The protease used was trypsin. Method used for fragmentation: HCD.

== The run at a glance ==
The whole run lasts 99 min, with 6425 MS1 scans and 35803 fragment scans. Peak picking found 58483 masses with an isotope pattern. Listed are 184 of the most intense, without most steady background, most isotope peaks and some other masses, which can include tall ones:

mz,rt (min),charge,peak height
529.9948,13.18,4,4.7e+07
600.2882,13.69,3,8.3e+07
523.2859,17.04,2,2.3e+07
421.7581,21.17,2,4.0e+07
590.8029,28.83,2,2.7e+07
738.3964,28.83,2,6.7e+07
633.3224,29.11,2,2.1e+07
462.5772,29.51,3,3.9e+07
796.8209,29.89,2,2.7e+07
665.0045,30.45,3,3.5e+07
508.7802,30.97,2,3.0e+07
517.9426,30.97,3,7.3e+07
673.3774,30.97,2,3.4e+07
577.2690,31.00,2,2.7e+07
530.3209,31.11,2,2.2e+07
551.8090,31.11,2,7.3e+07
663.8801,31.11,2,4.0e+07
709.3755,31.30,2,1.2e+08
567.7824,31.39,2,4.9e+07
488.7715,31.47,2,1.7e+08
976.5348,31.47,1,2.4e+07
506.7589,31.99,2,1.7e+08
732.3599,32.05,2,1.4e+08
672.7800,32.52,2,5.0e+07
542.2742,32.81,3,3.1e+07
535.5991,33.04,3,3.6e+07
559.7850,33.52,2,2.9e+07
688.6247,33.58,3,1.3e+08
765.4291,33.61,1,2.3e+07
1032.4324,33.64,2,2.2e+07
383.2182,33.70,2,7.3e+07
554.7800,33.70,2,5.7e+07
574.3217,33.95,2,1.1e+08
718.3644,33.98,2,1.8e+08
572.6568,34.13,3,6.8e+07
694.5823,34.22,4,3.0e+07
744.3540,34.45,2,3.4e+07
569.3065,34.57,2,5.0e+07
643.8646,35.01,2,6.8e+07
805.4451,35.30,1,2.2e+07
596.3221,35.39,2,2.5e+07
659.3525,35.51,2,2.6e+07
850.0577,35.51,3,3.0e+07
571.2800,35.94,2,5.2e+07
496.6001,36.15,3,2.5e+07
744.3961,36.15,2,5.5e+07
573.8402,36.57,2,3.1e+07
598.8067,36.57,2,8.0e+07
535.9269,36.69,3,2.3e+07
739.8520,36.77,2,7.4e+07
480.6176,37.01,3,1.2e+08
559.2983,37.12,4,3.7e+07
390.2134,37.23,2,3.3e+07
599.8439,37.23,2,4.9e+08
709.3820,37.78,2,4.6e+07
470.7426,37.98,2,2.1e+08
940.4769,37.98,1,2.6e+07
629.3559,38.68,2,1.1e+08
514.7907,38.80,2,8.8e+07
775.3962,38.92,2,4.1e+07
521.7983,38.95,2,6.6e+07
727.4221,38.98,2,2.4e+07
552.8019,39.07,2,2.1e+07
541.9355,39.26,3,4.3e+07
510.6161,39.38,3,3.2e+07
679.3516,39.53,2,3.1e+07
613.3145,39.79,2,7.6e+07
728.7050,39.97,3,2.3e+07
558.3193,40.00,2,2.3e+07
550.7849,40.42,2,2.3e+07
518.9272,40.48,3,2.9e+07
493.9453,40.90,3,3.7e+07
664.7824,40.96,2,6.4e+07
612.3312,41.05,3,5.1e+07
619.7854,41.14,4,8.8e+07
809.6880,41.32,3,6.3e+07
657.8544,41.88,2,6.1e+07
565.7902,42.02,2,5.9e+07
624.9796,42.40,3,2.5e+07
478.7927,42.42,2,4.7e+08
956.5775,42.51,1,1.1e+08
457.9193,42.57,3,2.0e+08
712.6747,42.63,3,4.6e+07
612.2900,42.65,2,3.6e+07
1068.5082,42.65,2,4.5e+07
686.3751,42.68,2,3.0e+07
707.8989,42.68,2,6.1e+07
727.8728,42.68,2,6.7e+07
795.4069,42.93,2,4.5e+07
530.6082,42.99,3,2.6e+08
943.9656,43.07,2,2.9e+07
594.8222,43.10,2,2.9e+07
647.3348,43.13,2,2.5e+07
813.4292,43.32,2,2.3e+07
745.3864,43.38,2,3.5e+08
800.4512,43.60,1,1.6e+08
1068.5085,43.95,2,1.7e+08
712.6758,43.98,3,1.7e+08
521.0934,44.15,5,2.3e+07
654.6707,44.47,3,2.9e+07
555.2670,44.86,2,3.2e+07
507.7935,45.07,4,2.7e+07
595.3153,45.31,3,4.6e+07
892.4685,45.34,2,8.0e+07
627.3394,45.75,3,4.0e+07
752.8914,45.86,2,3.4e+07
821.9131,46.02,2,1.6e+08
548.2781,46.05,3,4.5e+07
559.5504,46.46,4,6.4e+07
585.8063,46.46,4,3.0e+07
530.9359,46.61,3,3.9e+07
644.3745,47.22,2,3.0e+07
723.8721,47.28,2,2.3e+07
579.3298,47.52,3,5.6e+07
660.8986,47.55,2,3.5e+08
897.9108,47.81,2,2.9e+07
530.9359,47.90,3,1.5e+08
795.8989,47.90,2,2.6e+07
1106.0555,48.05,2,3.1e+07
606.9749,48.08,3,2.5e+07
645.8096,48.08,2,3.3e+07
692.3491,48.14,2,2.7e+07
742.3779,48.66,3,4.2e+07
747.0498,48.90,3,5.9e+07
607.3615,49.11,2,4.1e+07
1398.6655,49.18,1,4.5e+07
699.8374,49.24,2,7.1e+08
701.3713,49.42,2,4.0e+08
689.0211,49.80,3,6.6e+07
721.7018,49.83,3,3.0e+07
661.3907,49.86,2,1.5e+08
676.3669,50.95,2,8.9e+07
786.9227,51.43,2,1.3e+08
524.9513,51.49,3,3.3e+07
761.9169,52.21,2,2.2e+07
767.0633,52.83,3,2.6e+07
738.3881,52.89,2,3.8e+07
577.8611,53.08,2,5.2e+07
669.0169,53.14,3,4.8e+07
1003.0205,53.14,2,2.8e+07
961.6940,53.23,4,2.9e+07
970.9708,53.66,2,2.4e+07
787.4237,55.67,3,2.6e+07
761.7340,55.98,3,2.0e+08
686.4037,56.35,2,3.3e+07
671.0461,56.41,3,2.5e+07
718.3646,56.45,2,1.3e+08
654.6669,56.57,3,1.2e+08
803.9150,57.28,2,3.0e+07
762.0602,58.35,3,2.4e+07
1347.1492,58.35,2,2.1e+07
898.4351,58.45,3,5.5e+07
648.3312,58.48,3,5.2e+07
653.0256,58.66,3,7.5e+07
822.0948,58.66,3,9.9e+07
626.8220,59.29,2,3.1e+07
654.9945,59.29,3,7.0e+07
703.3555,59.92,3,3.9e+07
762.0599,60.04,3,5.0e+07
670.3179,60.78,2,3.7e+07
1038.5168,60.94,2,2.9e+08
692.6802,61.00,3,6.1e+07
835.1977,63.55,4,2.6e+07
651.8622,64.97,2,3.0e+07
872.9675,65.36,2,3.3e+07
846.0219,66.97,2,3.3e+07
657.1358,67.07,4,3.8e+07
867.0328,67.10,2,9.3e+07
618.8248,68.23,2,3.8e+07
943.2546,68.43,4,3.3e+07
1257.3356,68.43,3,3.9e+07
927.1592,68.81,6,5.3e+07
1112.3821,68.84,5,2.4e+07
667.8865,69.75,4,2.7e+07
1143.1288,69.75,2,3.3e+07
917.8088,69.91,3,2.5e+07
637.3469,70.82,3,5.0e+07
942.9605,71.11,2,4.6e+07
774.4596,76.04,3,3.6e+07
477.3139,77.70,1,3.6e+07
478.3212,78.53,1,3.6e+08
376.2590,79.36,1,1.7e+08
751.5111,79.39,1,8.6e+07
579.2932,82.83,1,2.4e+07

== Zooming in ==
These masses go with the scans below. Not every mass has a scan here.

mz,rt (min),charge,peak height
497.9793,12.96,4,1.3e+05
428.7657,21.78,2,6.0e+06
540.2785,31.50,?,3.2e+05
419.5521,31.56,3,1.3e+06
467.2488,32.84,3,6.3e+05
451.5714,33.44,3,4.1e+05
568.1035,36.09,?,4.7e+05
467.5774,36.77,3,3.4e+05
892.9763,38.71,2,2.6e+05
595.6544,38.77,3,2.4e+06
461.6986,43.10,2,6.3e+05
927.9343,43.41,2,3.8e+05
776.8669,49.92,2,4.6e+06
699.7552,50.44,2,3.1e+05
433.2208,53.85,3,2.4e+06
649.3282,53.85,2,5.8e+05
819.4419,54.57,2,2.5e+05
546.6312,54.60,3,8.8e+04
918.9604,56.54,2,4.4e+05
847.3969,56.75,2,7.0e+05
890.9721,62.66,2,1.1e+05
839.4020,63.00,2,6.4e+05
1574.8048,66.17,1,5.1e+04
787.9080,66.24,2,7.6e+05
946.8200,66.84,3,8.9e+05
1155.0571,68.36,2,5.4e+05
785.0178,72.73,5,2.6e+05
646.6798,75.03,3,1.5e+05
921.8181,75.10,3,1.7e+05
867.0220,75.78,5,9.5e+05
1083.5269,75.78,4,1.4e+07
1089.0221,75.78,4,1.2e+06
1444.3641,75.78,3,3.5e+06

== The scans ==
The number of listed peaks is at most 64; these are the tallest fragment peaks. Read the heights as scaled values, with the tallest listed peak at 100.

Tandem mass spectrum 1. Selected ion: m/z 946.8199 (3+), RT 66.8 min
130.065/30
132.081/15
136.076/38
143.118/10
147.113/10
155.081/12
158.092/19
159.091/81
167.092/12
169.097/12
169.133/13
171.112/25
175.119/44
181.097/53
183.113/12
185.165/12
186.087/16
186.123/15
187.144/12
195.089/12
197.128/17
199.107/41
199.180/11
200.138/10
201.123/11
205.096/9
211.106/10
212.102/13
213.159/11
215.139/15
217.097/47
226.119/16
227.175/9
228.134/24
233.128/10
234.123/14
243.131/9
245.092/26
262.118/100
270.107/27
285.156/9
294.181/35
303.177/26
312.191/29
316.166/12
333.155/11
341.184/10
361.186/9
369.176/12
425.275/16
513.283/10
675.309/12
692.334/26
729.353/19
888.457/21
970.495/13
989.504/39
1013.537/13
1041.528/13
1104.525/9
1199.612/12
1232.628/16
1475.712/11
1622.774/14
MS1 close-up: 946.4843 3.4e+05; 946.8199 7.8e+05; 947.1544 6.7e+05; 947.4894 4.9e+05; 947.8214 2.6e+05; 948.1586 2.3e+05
Matches:
1. FNVQGFPTILVFGADKDTPVPYEGAR (confidence 90%)
Explained peaks: immonium Y at 136.08, y(1)-NH3 at 158.09, y(1) at 175.12, a(2) at 234.12, b(2)-NH3 at 245.09, b(2) at 262.12, internal-VQG at 285.16, internal-PVP at 294.18, y(3) at 303.18, internal-PTI at 312.19, internal-QGF at 333.16, b(3) at 361.19, internal-PTIL at 425.28, y(6)-NH3 at 675.31, y(6) at 692.33, y(14)-H2O++ at 729.35, y(8) at 888.46, y(9) at 989.50, y(10) at 1104.53, y(11) at 1232.63, y(14) at 1475.71, y(15) at 1622.77

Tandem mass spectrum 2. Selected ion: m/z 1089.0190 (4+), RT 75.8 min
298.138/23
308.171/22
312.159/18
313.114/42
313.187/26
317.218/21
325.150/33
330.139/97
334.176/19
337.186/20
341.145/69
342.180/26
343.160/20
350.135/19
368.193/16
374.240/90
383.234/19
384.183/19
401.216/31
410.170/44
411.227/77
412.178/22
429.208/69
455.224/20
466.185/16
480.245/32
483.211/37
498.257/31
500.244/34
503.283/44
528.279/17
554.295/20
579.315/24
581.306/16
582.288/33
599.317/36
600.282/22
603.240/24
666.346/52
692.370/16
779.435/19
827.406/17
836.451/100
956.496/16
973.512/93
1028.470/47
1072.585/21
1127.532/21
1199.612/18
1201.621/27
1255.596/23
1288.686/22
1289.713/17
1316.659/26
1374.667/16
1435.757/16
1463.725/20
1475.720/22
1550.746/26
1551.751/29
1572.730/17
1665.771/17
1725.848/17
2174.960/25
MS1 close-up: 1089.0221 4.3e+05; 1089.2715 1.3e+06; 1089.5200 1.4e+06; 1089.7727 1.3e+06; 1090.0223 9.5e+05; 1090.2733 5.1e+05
Matches:
1. AVSQNVVPALESVFFDLNFTPNEFDSFDEVHGLYEGGIK and a sodium ion in place of a proton (+21.982 Da), position not fixed by the fragments (confidence 40%)
Explained peaks: internal-HGL at 308.17, internal-NVV at 313.19, y(3) at 317.22, internal-SQN at 330.14, internal-SVF at 334.18, internal-PNE at 341.15, internal-QNV at 342.18, internal-DLN at 343.16, internal-FDS at 350.14, b(4)-H2O at 368.19, y(4) at 374.24, y(11)+++ at 401.22, internal-FFD at 410.17, internal-VSQN at 429.21, b(5)-NH3 at 483.21, b(5) at 500.24, y(5) at 503.28, y(10)-NH3++ at 528.28, b(6)-H2O at 581.31, b(6)-NH3 at 582.29, b(6) at 599.32, internal-PNEFD at 603.24, y(6) at 666.35, y(7) at 779.44, y(8) at 836.45, y(9)-NH3 at 956.50, y(9) at 973.51, y(18)++ at 1028.47, y(10) at 1072.59, y(20)++ at 1127.53, b(12)-H2O at 1199.61, y(11) at 1201.62, y(14) at 1550.75, y(14) isotope at 1551.75, y(15) at 1665.77, b(16) at 1725.85

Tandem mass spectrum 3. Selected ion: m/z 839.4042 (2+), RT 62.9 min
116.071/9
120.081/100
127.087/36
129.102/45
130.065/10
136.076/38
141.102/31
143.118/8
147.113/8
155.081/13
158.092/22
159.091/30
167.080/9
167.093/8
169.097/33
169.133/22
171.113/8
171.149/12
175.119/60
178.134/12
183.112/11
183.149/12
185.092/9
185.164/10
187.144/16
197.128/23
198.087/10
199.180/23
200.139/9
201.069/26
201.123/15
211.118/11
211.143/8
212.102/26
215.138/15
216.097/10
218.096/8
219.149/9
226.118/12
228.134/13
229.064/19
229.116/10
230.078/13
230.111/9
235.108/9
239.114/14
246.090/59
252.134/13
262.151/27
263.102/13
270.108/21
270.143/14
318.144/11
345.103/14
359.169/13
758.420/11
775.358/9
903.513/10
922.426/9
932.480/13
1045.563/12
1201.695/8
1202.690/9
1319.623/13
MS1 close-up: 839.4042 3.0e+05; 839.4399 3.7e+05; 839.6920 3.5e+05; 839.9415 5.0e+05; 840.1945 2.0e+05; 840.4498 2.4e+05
Matches:
1. MNIPATQFGNWGWR (confidence 90%)
Explained peaks: immonium F at 120.08, y(1)-NH3 at 158.09, immonium W at 159.09, y(1) at 175.12, a(2) at 218.10, b(2)-NH3 at 229.06, b(2) at 246.09, internal-PAT-H2O at 252.13, internal-PAT at 270.14, b(3) at 359.17, y(6) at 775.36, y(7) at 922.43, y(11) at 1319.62

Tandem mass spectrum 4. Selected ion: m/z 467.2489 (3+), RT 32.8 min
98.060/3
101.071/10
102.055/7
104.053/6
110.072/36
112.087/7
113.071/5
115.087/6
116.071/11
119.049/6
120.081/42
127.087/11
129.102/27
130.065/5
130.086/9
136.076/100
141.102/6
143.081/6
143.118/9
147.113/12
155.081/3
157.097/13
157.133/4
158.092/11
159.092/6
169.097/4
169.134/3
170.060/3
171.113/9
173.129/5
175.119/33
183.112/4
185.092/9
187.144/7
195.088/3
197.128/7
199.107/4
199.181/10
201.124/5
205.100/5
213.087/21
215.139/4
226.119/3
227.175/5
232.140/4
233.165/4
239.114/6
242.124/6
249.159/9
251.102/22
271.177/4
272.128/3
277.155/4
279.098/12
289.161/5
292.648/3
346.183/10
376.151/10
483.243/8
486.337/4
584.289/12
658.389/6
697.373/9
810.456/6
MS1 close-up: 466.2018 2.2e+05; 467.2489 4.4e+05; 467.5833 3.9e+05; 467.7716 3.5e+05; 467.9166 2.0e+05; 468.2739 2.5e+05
Matches:
1. TPDYLLLTHNGR (confidence 99%)
Explained peaks: immonium H at 110.07, immonium R-NH3 at 112.09, immonium Y at 136.08, y(1)-NH3 at 158.09, a(2) at 171.11, y(1) at 175.12, b(2) at 199.11, y(2) at 232.14, y(4)++ at 242.12, y(5)++ at 292.65, y(3) at 346.18, internal-PDY at 376.15, y(4) at 483.24, y(5) at 584.29, y(6) at 697.37, y(7) at 810.46

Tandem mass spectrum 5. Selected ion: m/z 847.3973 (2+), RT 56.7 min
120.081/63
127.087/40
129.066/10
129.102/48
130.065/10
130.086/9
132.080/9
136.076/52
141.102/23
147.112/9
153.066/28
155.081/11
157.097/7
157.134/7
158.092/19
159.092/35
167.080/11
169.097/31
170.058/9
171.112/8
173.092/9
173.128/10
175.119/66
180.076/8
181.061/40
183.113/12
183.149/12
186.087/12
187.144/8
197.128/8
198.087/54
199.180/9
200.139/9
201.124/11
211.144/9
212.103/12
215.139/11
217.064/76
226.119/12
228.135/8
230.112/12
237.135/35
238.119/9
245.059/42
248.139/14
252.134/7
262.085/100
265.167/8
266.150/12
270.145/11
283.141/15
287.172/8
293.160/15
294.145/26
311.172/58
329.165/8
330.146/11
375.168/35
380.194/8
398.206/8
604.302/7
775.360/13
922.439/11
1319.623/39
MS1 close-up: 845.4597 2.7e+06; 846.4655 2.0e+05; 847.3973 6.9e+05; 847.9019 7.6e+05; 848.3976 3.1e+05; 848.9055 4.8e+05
Relative to scan 3, the neutral mass is about 15.99 Da heavier. The peaks in common include that scan's y(1), y(6), y(7) and y(11).
Matches:
1. M(+15.99)NIPATQFGNWGWR (confidence 90%)
Explained peaks: immonium F at 120.08, y(1)-NH3 at 158.09, immonium W at 159.09, y(1) at 175.12, b(2)-CH4SO at 198.09, b(2)-NH3 at 245.06, internal-PAT-H2O at 252.13, b(2) at 262.09, internal-PAT at 270.15, b(3)-CH4SO at 311.17, b(3) at 375.17, internal-PATQ at 398.21, y(4) at 604.30, y(6) at 775.36, y(7) at 922.44, y(11) at 1319.62

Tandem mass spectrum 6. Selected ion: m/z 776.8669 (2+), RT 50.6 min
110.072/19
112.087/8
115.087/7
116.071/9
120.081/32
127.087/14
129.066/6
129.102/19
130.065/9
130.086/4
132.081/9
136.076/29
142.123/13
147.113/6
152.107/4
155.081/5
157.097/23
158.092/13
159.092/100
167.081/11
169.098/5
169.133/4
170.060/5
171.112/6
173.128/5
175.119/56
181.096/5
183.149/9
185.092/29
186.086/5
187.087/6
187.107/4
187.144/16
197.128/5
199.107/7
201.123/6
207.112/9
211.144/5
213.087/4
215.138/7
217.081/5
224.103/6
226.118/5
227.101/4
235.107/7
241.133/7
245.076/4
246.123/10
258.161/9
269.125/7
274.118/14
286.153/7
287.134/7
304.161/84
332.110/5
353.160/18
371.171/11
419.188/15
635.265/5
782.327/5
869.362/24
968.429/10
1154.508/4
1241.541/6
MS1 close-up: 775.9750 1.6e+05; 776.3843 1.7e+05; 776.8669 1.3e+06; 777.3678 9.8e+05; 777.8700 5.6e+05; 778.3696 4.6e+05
Matches:
1. ITPSWVSFTDDER (confidence 99%)
Explained peaks: immonium R-NH3 at 112.09, immonium F at 120.08, internal-PS-CO at 157.10, y(1)-NH3 at 158.09, immonium W at 159.09, internal-PS-H2O at 167.08, internal-VS-H2O at 169.10, internal-TP-CO at 171.11, y(1) at 175.12, internal-TP-H2O at 181.10, internal-PS at 185.09, internal-VS at 187.11, a(2) at 187.14, b(2)-H2O at 197.13, internal-TP at 199.11, internal-SF-CO at 207.11, b(2) at 215.14, internal-TD at 217.08, internal-SF at 235.11, internal-DE at 245.08, internal-SW-CO at 246.12, internal-SW at 274.12, y(2)-H2O at 286.15, y(2)-NH3 at 287.13, y(2) at 304.16, internal-TDD at 332.11, internal-PSW-H2O at 353.16, internal-PSW at 371.17, y(3) at 419.19, y(5) at 635.27, y(6) at 782.33, y(7) at 869.36, y(8) at 968.43, y(9) at 1154.51, y(10) at 1241.54

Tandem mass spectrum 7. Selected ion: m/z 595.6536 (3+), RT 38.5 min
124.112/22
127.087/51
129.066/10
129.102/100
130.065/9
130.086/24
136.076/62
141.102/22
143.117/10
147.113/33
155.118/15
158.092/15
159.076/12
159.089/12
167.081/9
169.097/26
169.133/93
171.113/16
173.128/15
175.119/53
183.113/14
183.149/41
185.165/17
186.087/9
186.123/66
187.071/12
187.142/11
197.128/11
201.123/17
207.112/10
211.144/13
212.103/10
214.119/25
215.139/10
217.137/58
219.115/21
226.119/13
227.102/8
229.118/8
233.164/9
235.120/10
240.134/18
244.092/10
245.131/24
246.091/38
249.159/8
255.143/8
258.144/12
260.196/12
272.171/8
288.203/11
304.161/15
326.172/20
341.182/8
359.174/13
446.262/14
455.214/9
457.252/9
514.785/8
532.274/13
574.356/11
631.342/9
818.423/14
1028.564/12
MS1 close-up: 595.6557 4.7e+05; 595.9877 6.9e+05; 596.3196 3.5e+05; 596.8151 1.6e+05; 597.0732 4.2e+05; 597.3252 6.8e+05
Matches:
1. IMNVIGEPIDEKGELK (confidence 99%)
Explained peaks: y(1)-H2O at 129.10, y(1)-NH3 at 130.09, y(1) at 147.11, a(2) at 217.14, b(2) at 245.13, y(2) at 260.20, b(3) at 359.17, y(4) at 446.26, y(8)-H2O++ at 457.25, y(9)++ at 514.79, y(5) at 574.36, y(7) at 818.42, y(9) at 1028.56

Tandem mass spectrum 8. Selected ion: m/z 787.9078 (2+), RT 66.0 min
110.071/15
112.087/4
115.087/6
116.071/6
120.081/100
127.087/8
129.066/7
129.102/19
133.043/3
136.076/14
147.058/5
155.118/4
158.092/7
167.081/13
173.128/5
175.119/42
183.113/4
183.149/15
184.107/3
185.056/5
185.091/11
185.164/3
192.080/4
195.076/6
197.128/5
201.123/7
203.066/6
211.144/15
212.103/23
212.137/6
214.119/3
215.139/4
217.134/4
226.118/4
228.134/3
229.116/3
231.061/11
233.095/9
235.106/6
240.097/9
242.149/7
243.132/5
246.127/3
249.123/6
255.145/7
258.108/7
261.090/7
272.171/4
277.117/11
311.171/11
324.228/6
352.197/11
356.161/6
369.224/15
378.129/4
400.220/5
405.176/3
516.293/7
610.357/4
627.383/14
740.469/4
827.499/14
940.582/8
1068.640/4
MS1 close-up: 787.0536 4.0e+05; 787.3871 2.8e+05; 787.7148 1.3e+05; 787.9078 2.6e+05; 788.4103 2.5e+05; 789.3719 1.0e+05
Matches:
1. DDFEQLSLPILER (confidence 99%)
Explained peaks: immonium R-NH3 at 112.09, immonium F at 120.08, y(1)-NH3 at 158.09, y(1) at 175.12, a(2) at 203.07, b(2) at 231.06, internal-LPI at 324.23, b(3) at 378.13, y(3)-NH3 at 400.22, internal-FEQ at 405.18, y(5)-NH3 at 610.36, y(5) at 627.38, y(6) at 740.47, y(7) at 827.50, y(8) at 940.58, y(9) at 1068.64

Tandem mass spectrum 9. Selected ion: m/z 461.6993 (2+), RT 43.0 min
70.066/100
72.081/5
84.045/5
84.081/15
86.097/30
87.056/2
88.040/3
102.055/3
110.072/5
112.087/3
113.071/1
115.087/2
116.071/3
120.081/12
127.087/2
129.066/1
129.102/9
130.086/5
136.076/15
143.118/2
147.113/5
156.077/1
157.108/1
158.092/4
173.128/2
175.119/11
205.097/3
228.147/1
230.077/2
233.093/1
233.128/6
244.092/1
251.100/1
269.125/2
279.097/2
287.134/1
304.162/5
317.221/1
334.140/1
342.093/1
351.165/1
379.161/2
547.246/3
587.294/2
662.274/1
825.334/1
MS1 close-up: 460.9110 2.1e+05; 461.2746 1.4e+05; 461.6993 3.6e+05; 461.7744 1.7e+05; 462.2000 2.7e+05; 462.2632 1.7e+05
Matches:
1. PYDNEER (confidence 85%)
Explained peaks: immonium P at 70.07, immonium E-H2O at 84.05, immonium N at 87.06, immonium D at 88.04, immonium E at 102.06, immonium R-NH3 at 112.09, immonium Y at 136.08, y(1)-H2O at 157.11, y(1)-NH3 at 158.09, y(1) at 175.12, internal-DN at 230.08, a(2) at 233.13, internal-NE at 244.09, internal-YD at 279.10, y(2)-NH3 at 287.13, y(2) at 304.16, y(4) at 547.25, y(5) at 662.27, y(6) at 825.33

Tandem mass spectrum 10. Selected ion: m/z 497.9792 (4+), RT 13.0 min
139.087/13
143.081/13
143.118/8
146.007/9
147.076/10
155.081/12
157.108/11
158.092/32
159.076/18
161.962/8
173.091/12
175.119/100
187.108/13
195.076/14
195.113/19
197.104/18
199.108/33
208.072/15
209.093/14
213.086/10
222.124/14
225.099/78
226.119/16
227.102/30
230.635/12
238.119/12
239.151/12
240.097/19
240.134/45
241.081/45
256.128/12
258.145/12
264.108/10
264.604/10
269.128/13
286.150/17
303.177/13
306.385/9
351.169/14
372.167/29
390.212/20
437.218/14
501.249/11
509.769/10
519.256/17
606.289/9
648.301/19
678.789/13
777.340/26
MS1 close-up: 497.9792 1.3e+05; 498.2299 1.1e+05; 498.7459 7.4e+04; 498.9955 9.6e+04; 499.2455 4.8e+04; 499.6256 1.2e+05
Matches:
1. SHFASAEPEQKEEESQR (confidence 99%)
Explained peaks: y(1)-H2O at 157.11, y(1)-NH3 at 158.09, internal-AS at 159.08, y(1) at 175.12, a(2) at 197.10, internal-EP-CO at 199.11, internal-EP-H2O at 209.09, b(2) at 225.10, internal-EP at 227.10, internal-KE-H2O at 240.13, internal-KE at 258.15, y(2)-NH3 at 286.15, y(2) at 303.18, b(3) at 372.17, y(3) at 390.21, y(4)-H2O at 501.25, y(4) at 519.26, y(5) at 648.30, y(6) at 777.34

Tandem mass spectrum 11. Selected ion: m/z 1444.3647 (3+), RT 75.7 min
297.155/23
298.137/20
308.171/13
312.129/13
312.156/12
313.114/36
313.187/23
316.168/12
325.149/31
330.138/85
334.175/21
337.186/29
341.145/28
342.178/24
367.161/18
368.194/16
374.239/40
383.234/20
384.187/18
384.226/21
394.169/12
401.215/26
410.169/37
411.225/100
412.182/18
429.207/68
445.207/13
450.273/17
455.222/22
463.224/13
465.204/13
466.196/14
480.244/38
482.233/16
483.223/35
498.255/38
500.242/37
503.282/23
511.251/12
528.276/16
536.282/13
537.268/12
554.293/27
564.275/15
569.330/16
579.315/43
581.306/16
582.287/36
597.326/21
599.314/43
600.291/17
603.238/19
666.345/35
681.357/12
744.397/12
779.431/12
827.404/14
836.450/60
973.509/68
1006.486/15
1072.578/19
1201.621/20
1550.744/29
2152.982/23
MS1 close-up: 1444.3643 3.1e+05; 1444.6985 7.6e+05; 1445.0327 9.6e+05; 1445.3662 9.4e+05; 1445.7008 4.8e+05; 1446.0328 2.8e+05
Matches:
1. AVSQNVVPALESVFFDLNFTPNEFDSFDEVHGLYEGGIK (confidence 90%)
Explained peaks: internal-HGL at 308.17, internal-SQN-H2O at 312.13, internal-NVV at 313.19, internal-SVF-H2O at 316.17, internal-SQN at 330.14, internal-SVF at 334.18, internal-PNE at 341.15, internal-QNV at 342.18, b(4)-H2O at 368.19, y(4) at 374.24, internal-FFD at 410.17, internal-PALE at 411.23, internal-VSQN at 429.21, b(5)-H2O at 482.23, b(5)-NH3 at 483.22, internal-PALES at 498.26, b(5) at 500.24, y(5) at 503.28, y(10)-NH3++ at 528.28, b(6)-H2O at 581.31, b(6)-NH3 at 582.29, internal-PALESV at 597.33, b(6) at 599.31, internal-PNEFD at 603.24, y(6) at 666.35, b(7)-NH3 at 681.36, y(7) at 779.43, y(8) at 836.45, y(9) at 973.51, y(10) at 1072.58, y(11) at 1201.62, y(14) at 1550.74, y(19) at 2152.98

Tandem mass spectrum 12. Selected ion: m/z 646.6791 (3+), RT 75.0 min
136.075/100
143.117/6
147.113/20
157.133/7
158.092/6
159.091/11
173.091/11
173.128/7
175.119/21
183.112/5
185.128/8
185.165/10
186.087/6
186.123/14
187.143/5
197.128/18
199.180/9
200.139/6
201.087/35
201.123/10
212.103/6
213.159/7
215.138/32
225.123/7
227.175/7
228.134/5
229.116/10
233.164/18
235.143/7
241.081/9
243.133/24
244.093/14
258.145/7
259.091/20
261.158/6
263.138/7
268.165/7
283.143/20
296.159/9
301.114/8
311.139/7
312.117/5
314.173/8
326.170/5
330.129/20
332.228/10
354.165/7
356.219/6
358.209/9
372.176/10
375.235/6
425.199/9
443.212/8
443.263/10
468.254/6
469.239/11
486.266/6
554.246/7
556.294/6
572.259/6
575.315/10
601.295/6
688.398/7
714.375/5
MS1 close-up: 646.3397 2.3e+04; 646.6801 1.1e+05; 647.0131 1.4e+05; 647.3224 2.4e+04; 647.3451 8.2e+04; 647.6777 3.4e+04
Matches: not identified

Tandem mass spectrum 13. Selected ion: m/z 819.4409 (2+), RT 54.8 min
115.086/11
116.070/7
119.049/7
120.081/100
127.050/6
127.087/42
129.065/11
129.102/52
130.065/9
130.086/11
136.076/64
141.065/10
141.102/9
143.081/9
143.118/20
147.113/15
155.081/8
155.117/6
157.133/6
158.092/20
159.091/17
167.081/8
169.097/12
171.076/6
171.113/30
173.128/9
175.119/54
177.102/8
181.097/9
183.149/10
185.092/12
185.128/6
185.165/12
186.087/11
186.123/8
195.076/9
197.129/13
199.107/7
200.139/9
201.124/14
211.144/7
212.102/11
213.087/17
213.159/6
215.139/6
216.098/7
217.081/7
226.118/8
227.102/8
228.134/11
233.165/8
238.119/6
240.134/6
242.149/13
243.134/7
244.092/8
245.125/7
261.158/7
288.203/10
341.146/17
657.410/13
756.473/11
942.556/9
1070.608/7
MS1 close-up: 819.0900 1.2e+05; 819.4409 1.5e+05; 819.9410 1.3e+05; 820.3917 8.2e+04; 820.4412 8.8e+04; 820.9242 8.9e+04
Matches:
1. VAANPDQWVAAVQLR (confidence 99%)
Explained peaks: a(2) at 143.12, y(1)-NH3 at 158.09, immonium W at 159.09, b(2) at 171.11, y(1) at 175.12, b(3) at 242.15, y(2) at 288.20, internal-PDQ at 341.15, y(6) at 657.41, y(7) at 756.47, y(8) at 942.56, y(9) at 1070.61

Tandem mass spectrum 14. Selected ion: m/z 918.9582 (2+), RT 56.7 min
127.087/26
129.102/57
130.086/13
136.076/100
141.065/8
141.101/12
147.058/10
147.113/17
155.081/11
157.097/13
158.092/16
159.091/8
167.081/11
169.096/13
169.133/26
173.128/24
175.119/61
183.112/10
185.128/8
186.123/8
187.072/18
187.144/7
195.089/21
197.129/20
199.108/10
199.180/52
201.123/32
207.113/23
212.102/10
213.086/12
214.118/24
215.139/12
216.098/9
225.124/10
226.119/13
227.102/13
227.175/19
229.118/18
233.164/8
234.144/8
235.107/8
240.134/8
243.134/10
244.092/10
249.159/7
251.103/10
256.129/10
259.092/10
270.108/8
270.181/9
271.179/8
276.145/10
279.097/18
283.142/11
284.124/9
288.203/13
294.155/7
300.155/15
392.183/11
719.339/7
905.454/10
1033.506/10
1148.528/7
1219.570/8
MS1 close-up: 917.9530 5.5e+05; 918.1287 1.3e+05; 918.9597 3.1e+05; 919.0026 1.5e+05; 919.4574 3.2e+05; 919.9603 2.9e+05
Matches:
1. LIYDLADQGGELC(+71.04)SLR (confidence 35%)
2. PDAVM(+15.99)STTGHGRHSVLR (confidence 5%)
Explained peaks, taking the likeliest candidate: immonium Y at 136.08, y(1)-NH3 at 158.09, y(1) at 175.12, a(2) at 199.18, b(2) at 227.18, internal-GGE at 244.09, y(2)-NH3 at 271.18, y(2) at 288.20, internal-DLA at 300.16, internal-IYD at 392.18, y(8) at 905.45, y(9) at 1033.51, y(10) at 1148.53, y(11) at 1219.57

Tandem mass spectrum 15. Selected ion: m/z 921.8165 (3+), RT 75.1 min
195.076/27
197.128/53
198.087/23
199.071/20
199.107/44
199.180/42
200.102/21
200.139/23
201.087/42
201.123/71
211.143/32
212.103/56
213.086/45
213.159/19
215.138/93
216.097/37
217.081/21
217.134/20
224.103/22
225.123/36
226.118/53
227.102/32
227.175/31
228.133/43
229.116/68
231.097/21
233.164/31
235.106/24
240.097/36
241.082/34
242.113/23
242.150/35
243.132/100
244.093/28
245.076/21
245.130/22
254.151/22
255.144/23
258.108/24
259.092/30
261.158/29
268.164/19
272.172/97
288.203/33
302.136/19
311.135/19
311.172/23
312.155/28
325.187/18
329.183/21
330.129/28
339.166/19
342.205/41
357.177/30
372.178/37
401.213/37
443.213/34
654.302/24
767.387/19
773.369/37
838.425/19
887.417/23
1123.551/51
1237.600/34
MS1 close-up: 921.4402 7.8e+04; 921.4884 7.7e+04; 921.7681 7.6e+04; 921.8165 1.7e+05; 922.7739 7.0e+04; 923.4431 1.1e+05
Matches:
1. LEEAIESLTEAIILNPTSAIMYANR picked at isotope +1 (confidence 90%)
Explained peaks: a(2) at 215.14, b(2)-H2O at 225.12, b(2) at 243.13, internal-TEA at 302.14, internal-LNP at 325.19, internal-EEA at 330.13, internal-PTSA at 357.18, b(3) at 372.18, b(4) at 443.21, y(5) at 654.30, y(6) at 767.39, y(7) at 838.43, y(10) at 1123.55, y(11) at 1237.60

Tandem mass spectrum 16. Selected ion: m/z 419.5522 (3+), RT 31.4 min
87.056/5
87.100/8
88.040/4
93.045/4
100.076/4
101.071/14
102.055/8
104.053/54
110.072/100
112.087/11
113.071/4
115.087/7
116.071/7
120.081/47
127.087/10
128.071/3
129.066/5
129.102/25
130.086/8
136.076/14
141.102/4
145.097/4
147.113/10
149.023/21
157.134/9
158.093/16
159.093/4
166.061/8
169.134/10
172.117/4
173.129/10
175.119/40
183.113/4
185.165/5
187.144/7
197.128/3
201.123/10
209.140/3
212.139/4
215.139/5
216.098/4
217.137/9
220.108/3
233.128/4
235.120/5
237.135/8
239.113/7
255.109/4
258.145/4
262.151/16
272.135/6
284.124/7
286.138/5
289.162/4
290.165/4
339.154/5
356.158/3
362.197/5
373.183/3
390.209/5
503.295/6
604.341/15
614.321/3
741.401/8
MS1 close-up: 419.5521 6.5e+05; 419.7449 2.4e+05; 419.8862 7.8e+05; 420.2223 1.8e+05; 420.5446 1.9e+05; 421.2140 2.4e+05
Matches:
1. MGDIVHTLTNR (confidence 99%)
Explained peaks: immonium N at 87.06, immonium D at 88.04, immonium M at 104.05, immonium H at 110.07, immonium R-NH3 at 112.09, y(1)-NH3 at 158.09, y(1) at 175.12, y(2)-NH3 at 272.14, internal-GDI at 286.14, y(2) at 289.16, y(6)-H2O++ at 362.20, y(3)-NH3 at 373.18, y(3) at 390.21, y(4) at 503.30, y(5) at 604.34, y(6) at 741.40

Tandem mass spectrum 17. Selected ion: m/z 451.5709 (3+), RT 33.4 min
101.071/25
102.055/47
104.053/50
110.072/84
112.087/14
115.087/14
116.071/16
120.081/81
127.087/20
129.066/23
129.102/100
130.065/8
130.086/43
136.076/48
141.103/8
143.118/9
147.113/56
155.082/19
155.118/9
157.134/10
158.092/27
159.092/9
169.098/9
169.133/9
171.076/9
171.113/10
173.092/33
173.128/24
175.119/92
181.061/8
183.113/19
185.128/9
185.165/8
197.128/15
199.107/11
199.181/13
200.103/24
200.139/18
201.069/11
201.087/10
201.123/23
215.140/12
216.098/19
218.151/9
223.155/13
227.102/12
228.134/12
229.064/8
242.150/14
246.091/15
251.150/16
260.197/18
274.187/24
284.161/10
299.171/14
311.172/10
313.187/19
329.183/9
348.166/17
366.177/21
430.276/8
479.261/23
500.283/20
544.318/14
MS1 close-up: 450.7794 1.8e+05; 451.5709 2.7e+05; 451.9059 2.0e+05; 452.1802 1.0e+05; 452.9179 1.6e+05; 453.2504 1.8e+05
Matches:
1. HLDLM(+15.99)INPEVR (confidence 70%)
2. HLDLM(+15.99)LNPEVR (confidence 25%)
Explained peaks, taking the likeliest candidate: immonium E at 102.06, immonium M at 104.05, immonium H at 110.07, immonium R-NH3 at 112.09, y(1)-NH3 at 158.09, y(1) at 175.12, a(2) at 223.16, b(2) at 251.15, y(2) at 274.19, b(3)-H2O at 348.17, b(3) at 366.18, b(4) at 479.26, y(4) at 500.28

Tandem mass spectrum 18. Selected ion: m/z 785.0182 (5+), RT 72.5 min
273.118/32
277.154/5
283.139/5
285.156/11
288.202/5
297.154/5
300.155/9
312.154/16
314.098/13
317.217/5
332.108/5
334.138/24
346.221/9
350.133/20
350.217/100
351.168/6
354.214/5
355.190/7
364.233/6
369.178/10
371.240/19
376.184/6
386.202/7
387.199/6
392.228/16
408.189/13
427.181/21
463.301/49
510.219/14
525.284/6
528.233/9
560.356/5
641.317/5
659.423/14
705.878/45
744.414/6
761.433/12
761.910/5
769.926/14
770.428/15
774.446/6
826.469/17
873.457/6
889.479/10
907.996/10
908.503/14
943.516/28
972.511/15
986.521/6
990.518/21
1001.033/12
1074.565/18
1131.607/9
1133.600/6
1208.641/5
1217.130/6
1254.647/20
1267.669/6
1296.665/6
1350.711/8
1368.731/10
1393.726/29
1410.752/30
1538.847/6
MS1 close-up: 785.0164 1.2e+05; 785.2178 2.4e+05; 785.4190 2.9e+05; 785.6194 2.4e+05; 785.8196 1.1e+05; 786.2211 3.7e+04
Matches:
1. VHILPVDDTIEGVTGNLFDAYLKPYFLEAYRPVR (confidence 90%)
Explained peaks: internal-TGN at 273.12, internal-YL at 277.15, internal-GNL at 285.16, internal-IEG at 300.16, internal-PVD at 312.15, internal-DDT-H2O at 314.10, internal-DDT at 332.11, internal-FDA at 334.14, internal-DAY at 350.13, b(3) at 350.22, y(3)-NH3 at 354.21, internal-HIL at 364.23, y(3) at 371.24, internal-LFD at 376.18, internal-TGNL at 386.20, internal-PYF at 408.19, internal-PVDD at 427.18, b(4) at 463.30, b(5) at 560.36, internal-PVDDTI at 641.32, b(6) at 659.42, y(11)++ at 705.88, y(6)-NH3 at 744.41, y(6) at 761.43, y(12)++ at 769.93, y(12)++ isotope at 770.43, b(7) at 774.45, y(13)++ at 826.47, y(7)-NH3 at 873.46, b(8) at 889.48, y(14)++ at 908.00, y(14)++ isotope at 908.50, y(15)++ at 943.52, b(9)-H2O at 972.51, b(9) at 990.52, y(16)++ at 1001.03, y(17)++ at 1074.57, y(9)-NH3 at 1133.60, y(10)-NH3 at 1296.67, y(11)-NH3 at 1393.73, y(11) at 1410.75, y(12) at 1538.85

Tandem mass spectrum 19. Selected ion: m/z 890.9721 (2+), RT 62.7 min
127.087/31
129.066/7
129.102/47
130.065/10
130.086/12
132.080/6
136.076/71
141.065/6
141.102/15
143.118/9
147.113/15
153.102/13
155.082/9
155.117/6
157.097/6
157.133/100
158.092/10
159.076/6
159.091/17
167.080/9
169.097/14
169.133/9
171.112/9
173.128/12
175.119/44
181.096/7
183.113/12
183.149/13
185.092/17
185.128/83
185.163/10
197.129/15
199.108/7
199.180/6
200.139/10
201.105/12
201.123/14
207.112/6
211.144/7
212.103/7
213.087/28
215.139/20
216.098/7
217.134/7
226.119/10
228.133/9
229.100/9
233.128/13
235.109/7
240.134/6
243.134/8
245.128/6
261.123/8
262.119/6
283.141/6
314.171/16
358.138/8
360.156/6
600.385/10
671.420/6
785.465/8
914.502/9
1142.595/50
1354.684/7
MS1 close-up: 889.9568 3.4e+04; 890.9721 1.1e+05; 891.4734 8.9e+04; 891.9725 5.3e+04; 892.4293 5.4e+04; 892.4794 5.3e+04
Matches:
1. AIELPDPMENAGAALIR (confidence 90%)
Explained peaks: a(2) at 157.13, y(1)-NH3 at 158.09, y(1) at 175.12, b(2) at 185.13, b(3) at 314.17, y(6) at 600.39, y(7) at 671.42, y(8) at 785.47, y(9) at 914.50, y(11) at 1142.60, y(13) at 1354.68

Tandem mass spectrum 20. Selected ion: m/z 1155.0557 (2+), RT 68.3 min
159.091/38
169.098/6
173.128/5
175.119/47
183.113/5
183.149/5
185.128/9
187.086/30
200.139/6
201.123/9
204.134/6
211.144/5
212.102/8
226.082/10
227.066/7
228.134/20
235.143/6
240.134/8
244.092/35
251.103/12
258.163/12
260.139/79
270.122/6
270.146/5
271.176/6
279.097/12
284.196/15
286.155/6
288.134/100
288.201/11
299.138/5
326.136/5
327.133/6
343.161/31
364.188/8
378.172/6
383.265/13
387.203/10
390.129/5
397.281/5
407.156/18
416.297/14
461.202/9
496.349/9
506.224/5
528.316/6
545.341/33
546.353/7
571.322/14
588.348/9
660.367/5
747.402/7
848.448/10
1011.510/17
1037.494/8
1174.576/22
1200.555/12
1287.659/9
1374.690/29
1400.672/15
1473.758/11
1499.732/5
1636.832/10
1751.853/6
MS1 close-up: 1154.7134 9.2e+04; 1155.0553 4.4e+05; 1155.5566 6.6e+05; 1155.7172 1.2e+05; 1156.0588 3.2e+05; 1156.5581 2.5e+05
Matches: unassigned

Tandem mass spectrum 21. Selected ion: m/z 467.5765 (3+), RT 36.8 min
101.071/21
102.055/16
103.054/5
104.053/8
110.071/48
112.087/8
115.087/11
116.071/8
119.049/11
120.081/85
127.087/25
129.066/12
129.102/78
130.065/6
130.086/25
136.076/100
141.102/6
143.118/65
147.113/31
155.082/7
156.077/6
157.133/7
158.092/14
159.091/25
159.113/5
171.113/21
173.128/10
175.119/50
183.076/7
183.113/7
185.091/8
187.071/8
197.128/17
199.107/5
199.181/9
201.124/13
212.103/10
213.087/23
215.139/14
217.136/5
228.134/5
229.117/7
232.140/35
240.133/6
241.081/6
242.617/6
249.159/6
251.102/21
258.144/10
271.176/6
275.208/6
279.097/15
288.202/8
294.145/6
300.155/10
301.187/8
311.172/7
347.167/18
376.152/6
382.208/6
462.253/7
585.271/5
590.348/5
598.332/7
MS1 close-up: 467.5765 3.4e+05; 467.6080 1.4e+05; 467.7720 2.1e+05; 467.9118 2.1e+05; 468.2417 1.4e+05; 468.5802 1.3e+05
Against scan 4, this peptide measures about 0.98 Da heavier. Shared peaks include scan 4's b(2), y(1) and y(2). Shifted by that mass, divided by the ion's charge: scan 4's y(3) to 347.17, y(4)++ to 242.62, y(5) to 585.27.
Matches:
1. TPDYLLLTHN(+0.98)GR (confidence 98%)
Explained peaks: immonium H at 110.07, immonium R-NH3 at 112.09, immonium Y at 136.08, y(1)-NH3 at 158.09, a(2) at 171.11, y(1) at 175.12, b(2) at 199.11, y(2) at 232.14, y(4)++ at 242.62, y(3) at 347.17, internal-PDY at 376.15, y(5) at 585.27

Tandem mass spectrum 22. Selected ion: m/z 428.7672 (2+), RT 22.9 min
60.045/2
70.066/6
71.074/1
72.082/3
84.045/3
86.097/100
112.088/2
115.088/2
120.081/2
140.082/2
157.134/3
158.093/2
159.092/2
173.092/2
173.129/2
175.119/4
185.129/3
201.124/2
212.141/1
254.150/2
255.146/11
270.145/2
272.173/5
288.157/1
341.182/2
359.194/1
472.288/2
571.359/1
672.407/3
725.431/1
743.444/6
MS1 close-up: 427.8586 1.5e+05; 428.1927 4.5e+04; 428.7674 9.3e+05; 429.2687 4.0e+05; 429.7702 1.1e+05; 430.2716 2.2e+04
Matches: no reliable match

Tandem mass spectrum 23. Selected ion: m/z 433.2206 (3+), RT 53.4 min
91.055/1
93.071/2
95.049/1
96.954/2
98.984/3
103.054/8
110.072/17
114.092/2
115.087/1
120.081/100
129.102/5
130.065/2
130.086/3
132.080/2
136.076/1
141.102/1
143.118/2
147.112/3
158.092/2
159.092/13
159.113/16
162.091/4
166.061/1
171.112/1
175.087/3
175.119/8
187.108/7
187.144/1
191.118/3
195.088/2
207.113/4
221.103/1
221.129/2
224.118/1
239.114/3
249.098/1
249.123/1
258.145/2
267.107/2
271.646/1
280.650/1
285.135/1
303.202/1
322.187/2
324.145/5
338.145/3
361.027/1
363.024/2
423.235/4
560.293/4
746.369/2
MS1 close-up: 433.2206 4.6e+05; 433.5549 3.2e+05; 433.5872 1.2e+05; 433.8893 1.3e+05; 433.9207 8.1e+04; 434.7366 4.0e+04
Matches:
1. FSVAFWHTFR (confidence 98%)
Explained peaks: immonium H at 110.07, immonium F at 120.08, internal-VA-CO at 143.12, y(1)-NH3 at 158.09, immonium W at 159.09, internal-SV-CO at 159.11, internal-VA at 171.11, y(1) at 175.12, internal-SV at 187.11, a(2) at 207.11, internal-HT-H2O at 221.10, internal-TF-CO at 221.13, internal-HT at 239.11, internal-TF at 249.12, internal-SVA at 258.15, y(4)-H2O++ at 271.65, y(4)++ at 280.65, y(2) at 322.19, internal-WH at 324.15, y(3) at 423.24, y(4) at 560.29, y(5) at 746.37

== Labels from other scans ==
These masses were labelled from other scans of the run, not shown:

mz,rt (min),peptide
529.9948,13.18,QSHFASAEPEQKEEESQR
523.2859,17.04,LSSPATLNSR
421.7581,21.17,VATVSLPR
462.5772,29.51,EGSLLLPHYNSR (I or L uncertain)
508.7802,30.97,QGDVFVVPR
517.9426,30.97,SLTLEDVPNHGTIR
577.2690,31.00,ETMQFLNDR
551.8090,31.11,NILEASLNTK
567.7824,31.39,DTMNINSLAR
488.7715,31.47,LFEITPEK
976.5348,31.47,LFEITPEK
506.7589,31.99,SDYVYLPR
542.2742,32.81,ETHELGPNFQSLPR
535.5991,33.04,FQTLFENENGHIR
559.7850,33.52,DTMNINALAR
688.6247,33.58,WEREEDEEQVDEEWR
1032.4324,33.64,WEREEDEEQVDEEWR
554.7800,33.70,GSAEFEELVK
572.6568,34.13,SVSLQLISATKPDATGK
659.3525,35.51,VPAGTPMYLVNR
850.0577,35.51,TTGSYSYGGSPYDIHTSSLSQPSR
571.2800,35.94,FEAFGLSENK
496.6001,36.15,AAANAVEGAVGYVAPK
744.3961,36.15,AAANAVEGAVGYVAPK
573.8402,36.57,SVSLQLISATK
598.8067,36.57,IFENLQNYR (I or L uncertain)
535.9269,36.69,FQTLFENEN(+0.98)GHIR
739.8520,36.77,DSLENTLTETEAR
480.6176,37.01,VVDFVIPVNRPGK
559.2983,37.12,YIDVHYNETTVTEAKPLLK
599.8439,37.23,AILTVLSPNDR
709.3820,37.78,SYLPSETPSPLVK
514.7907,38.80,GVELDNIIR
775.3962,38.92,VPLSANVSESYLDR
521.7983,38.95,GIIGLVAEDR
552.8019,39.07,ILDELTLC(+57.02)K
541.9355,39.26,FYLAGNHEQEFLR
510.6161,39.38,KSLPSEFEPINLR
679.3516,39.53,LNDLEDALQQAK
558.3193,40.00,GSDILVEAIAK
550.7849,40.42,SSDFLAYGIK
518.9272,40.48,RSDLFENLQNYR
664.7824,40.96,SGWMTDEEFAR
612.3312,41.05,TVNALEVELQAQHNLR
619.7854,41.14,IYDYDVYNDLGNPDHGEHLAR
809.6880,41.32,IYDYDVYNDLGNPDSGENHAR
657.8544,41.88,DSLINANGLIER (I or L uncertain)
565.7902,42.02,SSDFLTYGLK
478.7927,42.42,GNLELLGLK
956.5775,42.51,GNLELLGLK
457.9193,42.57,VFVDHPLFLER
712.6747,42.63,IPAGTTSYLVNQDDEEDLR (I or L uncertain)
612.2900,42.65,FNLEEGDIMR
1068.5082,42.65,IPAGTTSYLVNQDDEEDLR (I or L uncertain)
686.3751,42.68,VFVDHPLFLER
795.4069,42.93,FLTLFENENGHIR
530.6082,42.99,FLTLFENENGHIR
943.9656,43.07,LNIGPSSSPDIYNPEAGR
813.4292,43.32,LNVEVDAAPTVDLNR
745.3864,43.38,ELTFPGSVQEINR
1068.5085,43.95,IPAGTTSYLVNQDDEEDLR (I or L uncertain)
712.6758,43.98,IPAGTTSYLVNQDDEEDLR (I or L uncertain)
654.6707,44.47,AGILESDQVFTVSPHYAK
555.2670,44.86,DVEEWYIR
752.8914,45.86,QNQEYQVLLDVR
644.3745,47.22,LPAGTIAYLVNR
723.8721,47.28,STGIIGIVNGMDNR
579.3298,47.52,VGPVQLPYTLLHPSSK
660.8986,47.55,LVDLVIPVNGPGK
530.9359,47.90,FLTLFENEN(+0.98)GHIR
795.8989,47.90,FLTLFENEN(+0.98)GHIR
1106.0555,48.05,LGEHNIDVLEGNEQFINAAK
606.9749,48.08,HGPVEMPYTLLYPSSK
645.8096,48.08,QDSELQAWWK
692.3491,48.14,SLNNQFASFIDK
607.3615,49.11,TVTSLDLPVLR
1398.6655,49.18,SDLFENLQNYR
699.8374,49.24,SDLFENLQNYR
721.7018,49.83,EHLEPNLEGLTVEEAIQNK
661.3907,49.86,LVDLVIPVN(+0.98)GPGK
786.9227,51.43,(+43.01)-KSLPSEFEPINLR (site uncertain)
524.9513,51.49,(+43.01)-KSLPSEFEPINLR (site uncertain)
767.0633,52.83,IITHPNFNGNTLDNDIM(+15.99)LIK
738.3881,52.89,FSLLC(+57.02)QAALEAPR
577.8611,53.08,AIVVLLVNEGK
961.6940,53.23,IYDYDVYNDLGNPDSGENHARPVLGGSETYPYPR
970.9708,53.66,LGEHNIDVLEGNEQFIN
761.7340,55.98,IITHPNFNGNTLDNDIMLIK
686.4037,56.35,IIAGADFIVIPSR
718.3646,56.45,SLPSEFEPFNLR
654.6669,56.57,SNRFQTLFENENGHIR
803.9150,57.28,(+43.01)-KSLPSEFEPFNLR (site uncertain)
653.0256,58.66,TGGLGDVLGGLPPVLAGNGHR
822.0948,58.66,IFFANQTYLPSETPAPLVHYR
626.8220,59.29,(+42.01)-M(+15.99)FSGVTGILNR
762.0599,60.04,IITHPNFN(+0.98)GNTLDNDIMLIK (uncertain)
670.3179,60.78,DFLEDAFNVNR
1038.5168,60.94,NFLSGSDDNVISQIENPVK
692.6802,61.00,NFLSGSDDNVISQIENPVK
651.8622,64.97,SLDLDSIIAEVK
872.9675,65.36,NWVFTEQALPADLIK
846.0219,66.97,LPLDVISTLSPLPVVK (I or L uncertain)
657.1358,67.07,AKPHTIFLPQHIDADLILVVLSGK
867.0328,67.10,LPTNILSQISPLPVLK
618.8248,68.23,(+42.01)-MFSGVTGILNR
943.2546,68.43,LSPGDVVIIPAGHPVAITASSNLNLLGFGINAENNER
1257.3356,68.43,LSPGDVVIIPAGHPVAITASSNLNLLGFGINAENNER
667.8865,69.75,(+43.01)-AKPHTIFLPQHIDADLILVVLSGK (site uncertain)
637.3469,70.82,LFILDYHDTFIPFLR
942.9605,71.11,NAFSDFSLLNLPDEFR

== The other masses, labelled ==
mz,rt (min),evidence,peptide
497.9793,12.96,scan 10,SHFASAEPEQKEEESQR
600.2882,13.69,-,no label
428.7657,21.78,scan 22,no label
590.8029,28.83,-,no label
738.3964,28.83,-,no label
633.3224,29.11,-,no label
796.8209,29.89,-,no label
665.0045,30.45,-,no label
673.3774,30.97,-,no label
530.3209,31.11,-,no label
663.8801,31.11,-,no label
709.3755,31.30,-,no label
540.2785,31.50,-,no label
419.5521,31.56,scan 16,MGDIVHTLTNR
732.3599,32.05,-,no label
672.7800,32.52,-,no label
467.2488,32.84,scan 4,TPDYLLLTHNGR
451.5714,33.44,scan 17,HLDLM(+15.99)INPEVR (I or L uncertain)
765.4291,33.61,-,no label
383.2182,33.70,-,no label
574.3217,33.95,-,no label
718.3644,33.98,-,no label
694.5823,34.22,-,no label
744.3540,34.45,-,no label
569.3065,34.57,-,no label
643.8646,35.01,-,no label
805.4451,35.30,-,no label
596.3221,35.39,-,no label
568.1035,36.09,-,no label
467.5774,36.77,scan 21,TPDYLLLTHN(+0.98)GR
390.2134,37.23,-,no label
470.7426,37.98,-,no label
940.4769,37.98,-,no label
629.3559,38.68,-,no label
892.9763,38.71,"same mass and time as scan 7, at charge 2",IMNVIGEPIDEKGELK
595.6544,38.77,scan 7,IMNVIGEPIDEKGELK
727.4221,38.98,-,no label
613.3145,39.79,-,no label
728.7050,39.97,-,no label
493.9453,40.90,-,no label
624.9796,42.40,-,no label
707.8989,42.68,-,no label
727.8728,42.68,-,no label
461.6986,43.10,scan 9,PYDNEER
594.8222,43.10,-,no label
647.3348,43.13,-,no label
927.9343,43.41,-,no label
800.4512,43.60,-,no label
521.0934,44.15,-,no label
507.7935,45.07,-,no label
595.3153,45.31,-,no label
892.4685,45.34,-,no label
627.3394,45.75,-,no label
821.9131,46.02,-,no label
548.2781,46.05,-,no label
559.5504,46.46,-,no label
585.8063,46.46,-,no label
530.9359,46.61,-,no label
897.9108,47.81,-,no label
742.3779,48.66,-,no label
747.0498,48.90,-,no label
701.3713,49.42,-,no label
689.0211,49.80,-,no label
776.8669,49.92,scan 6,ITPSWVSFTDDER
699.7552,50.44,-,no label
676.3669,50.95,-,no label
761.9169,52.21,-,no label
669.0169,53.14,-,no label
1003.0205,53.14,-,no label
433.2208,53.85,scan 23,FSVAFWHTFR
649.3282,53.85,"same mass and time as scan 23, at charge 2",FSVAFWHTFR
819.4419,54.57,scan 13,VAANPDQWVAAVQLR
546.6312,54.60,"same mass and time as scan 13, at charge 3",VAANPDQWVAAVQLR
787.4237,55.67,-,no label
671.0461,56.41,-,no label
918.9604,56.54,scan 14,LIYDLADQGGELC(+71.04)SLR (only a guess)
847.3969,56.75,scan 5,M(+15.99)NIPATQFGNWGWR
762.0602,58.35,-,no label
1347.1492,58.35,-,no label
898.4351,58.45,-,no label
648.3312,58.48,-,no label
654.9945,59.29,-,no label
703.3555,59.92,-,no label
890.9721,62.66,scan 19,AIELPDPMENAGAALIR
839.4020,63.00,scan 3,MNIPATQFGNWGWR
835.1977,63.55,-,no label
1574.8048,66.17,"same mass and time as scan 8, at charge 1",DDFEQLSLPILER
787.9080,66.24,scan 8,DDFEQLSLPILER
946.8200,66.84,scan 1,FNVQGFPTILVFGADKDTPVPYEGAR
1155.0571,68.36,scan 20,no label
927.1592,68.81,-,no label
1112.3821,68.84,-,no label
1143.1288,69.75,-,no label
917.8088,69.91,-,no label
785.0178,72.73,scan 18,VHILPVDDTIEGVTGNLFDAYLKPYFLEAYRPVR
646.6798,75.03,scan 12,no label
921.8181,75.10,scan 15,LEEAIESLTEAIILNPTSAIMYANR picked at isotope +1
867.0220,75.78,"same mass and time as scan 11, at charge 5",AVSQNVVPALESVFFDLNFTPNEFDSFDEVHGLYEGGIK
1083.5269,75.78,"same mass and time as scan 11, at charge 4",AVSQNVVPALESVFFDLNFTPNEFDSFDEVHGLYEGGIK
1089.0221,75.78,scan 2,"AVSQNVVPALESVFFDLNFTPNEFDSFDEVHGLYEGGIK and a sodium ion in place of a proton (+21.982 Da), position not fixed by the fragments (only a guess)"
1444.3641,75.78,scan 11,AVSQNVVPALESVFFDLNFTPNEFDSFDEVHGLYEGGIK
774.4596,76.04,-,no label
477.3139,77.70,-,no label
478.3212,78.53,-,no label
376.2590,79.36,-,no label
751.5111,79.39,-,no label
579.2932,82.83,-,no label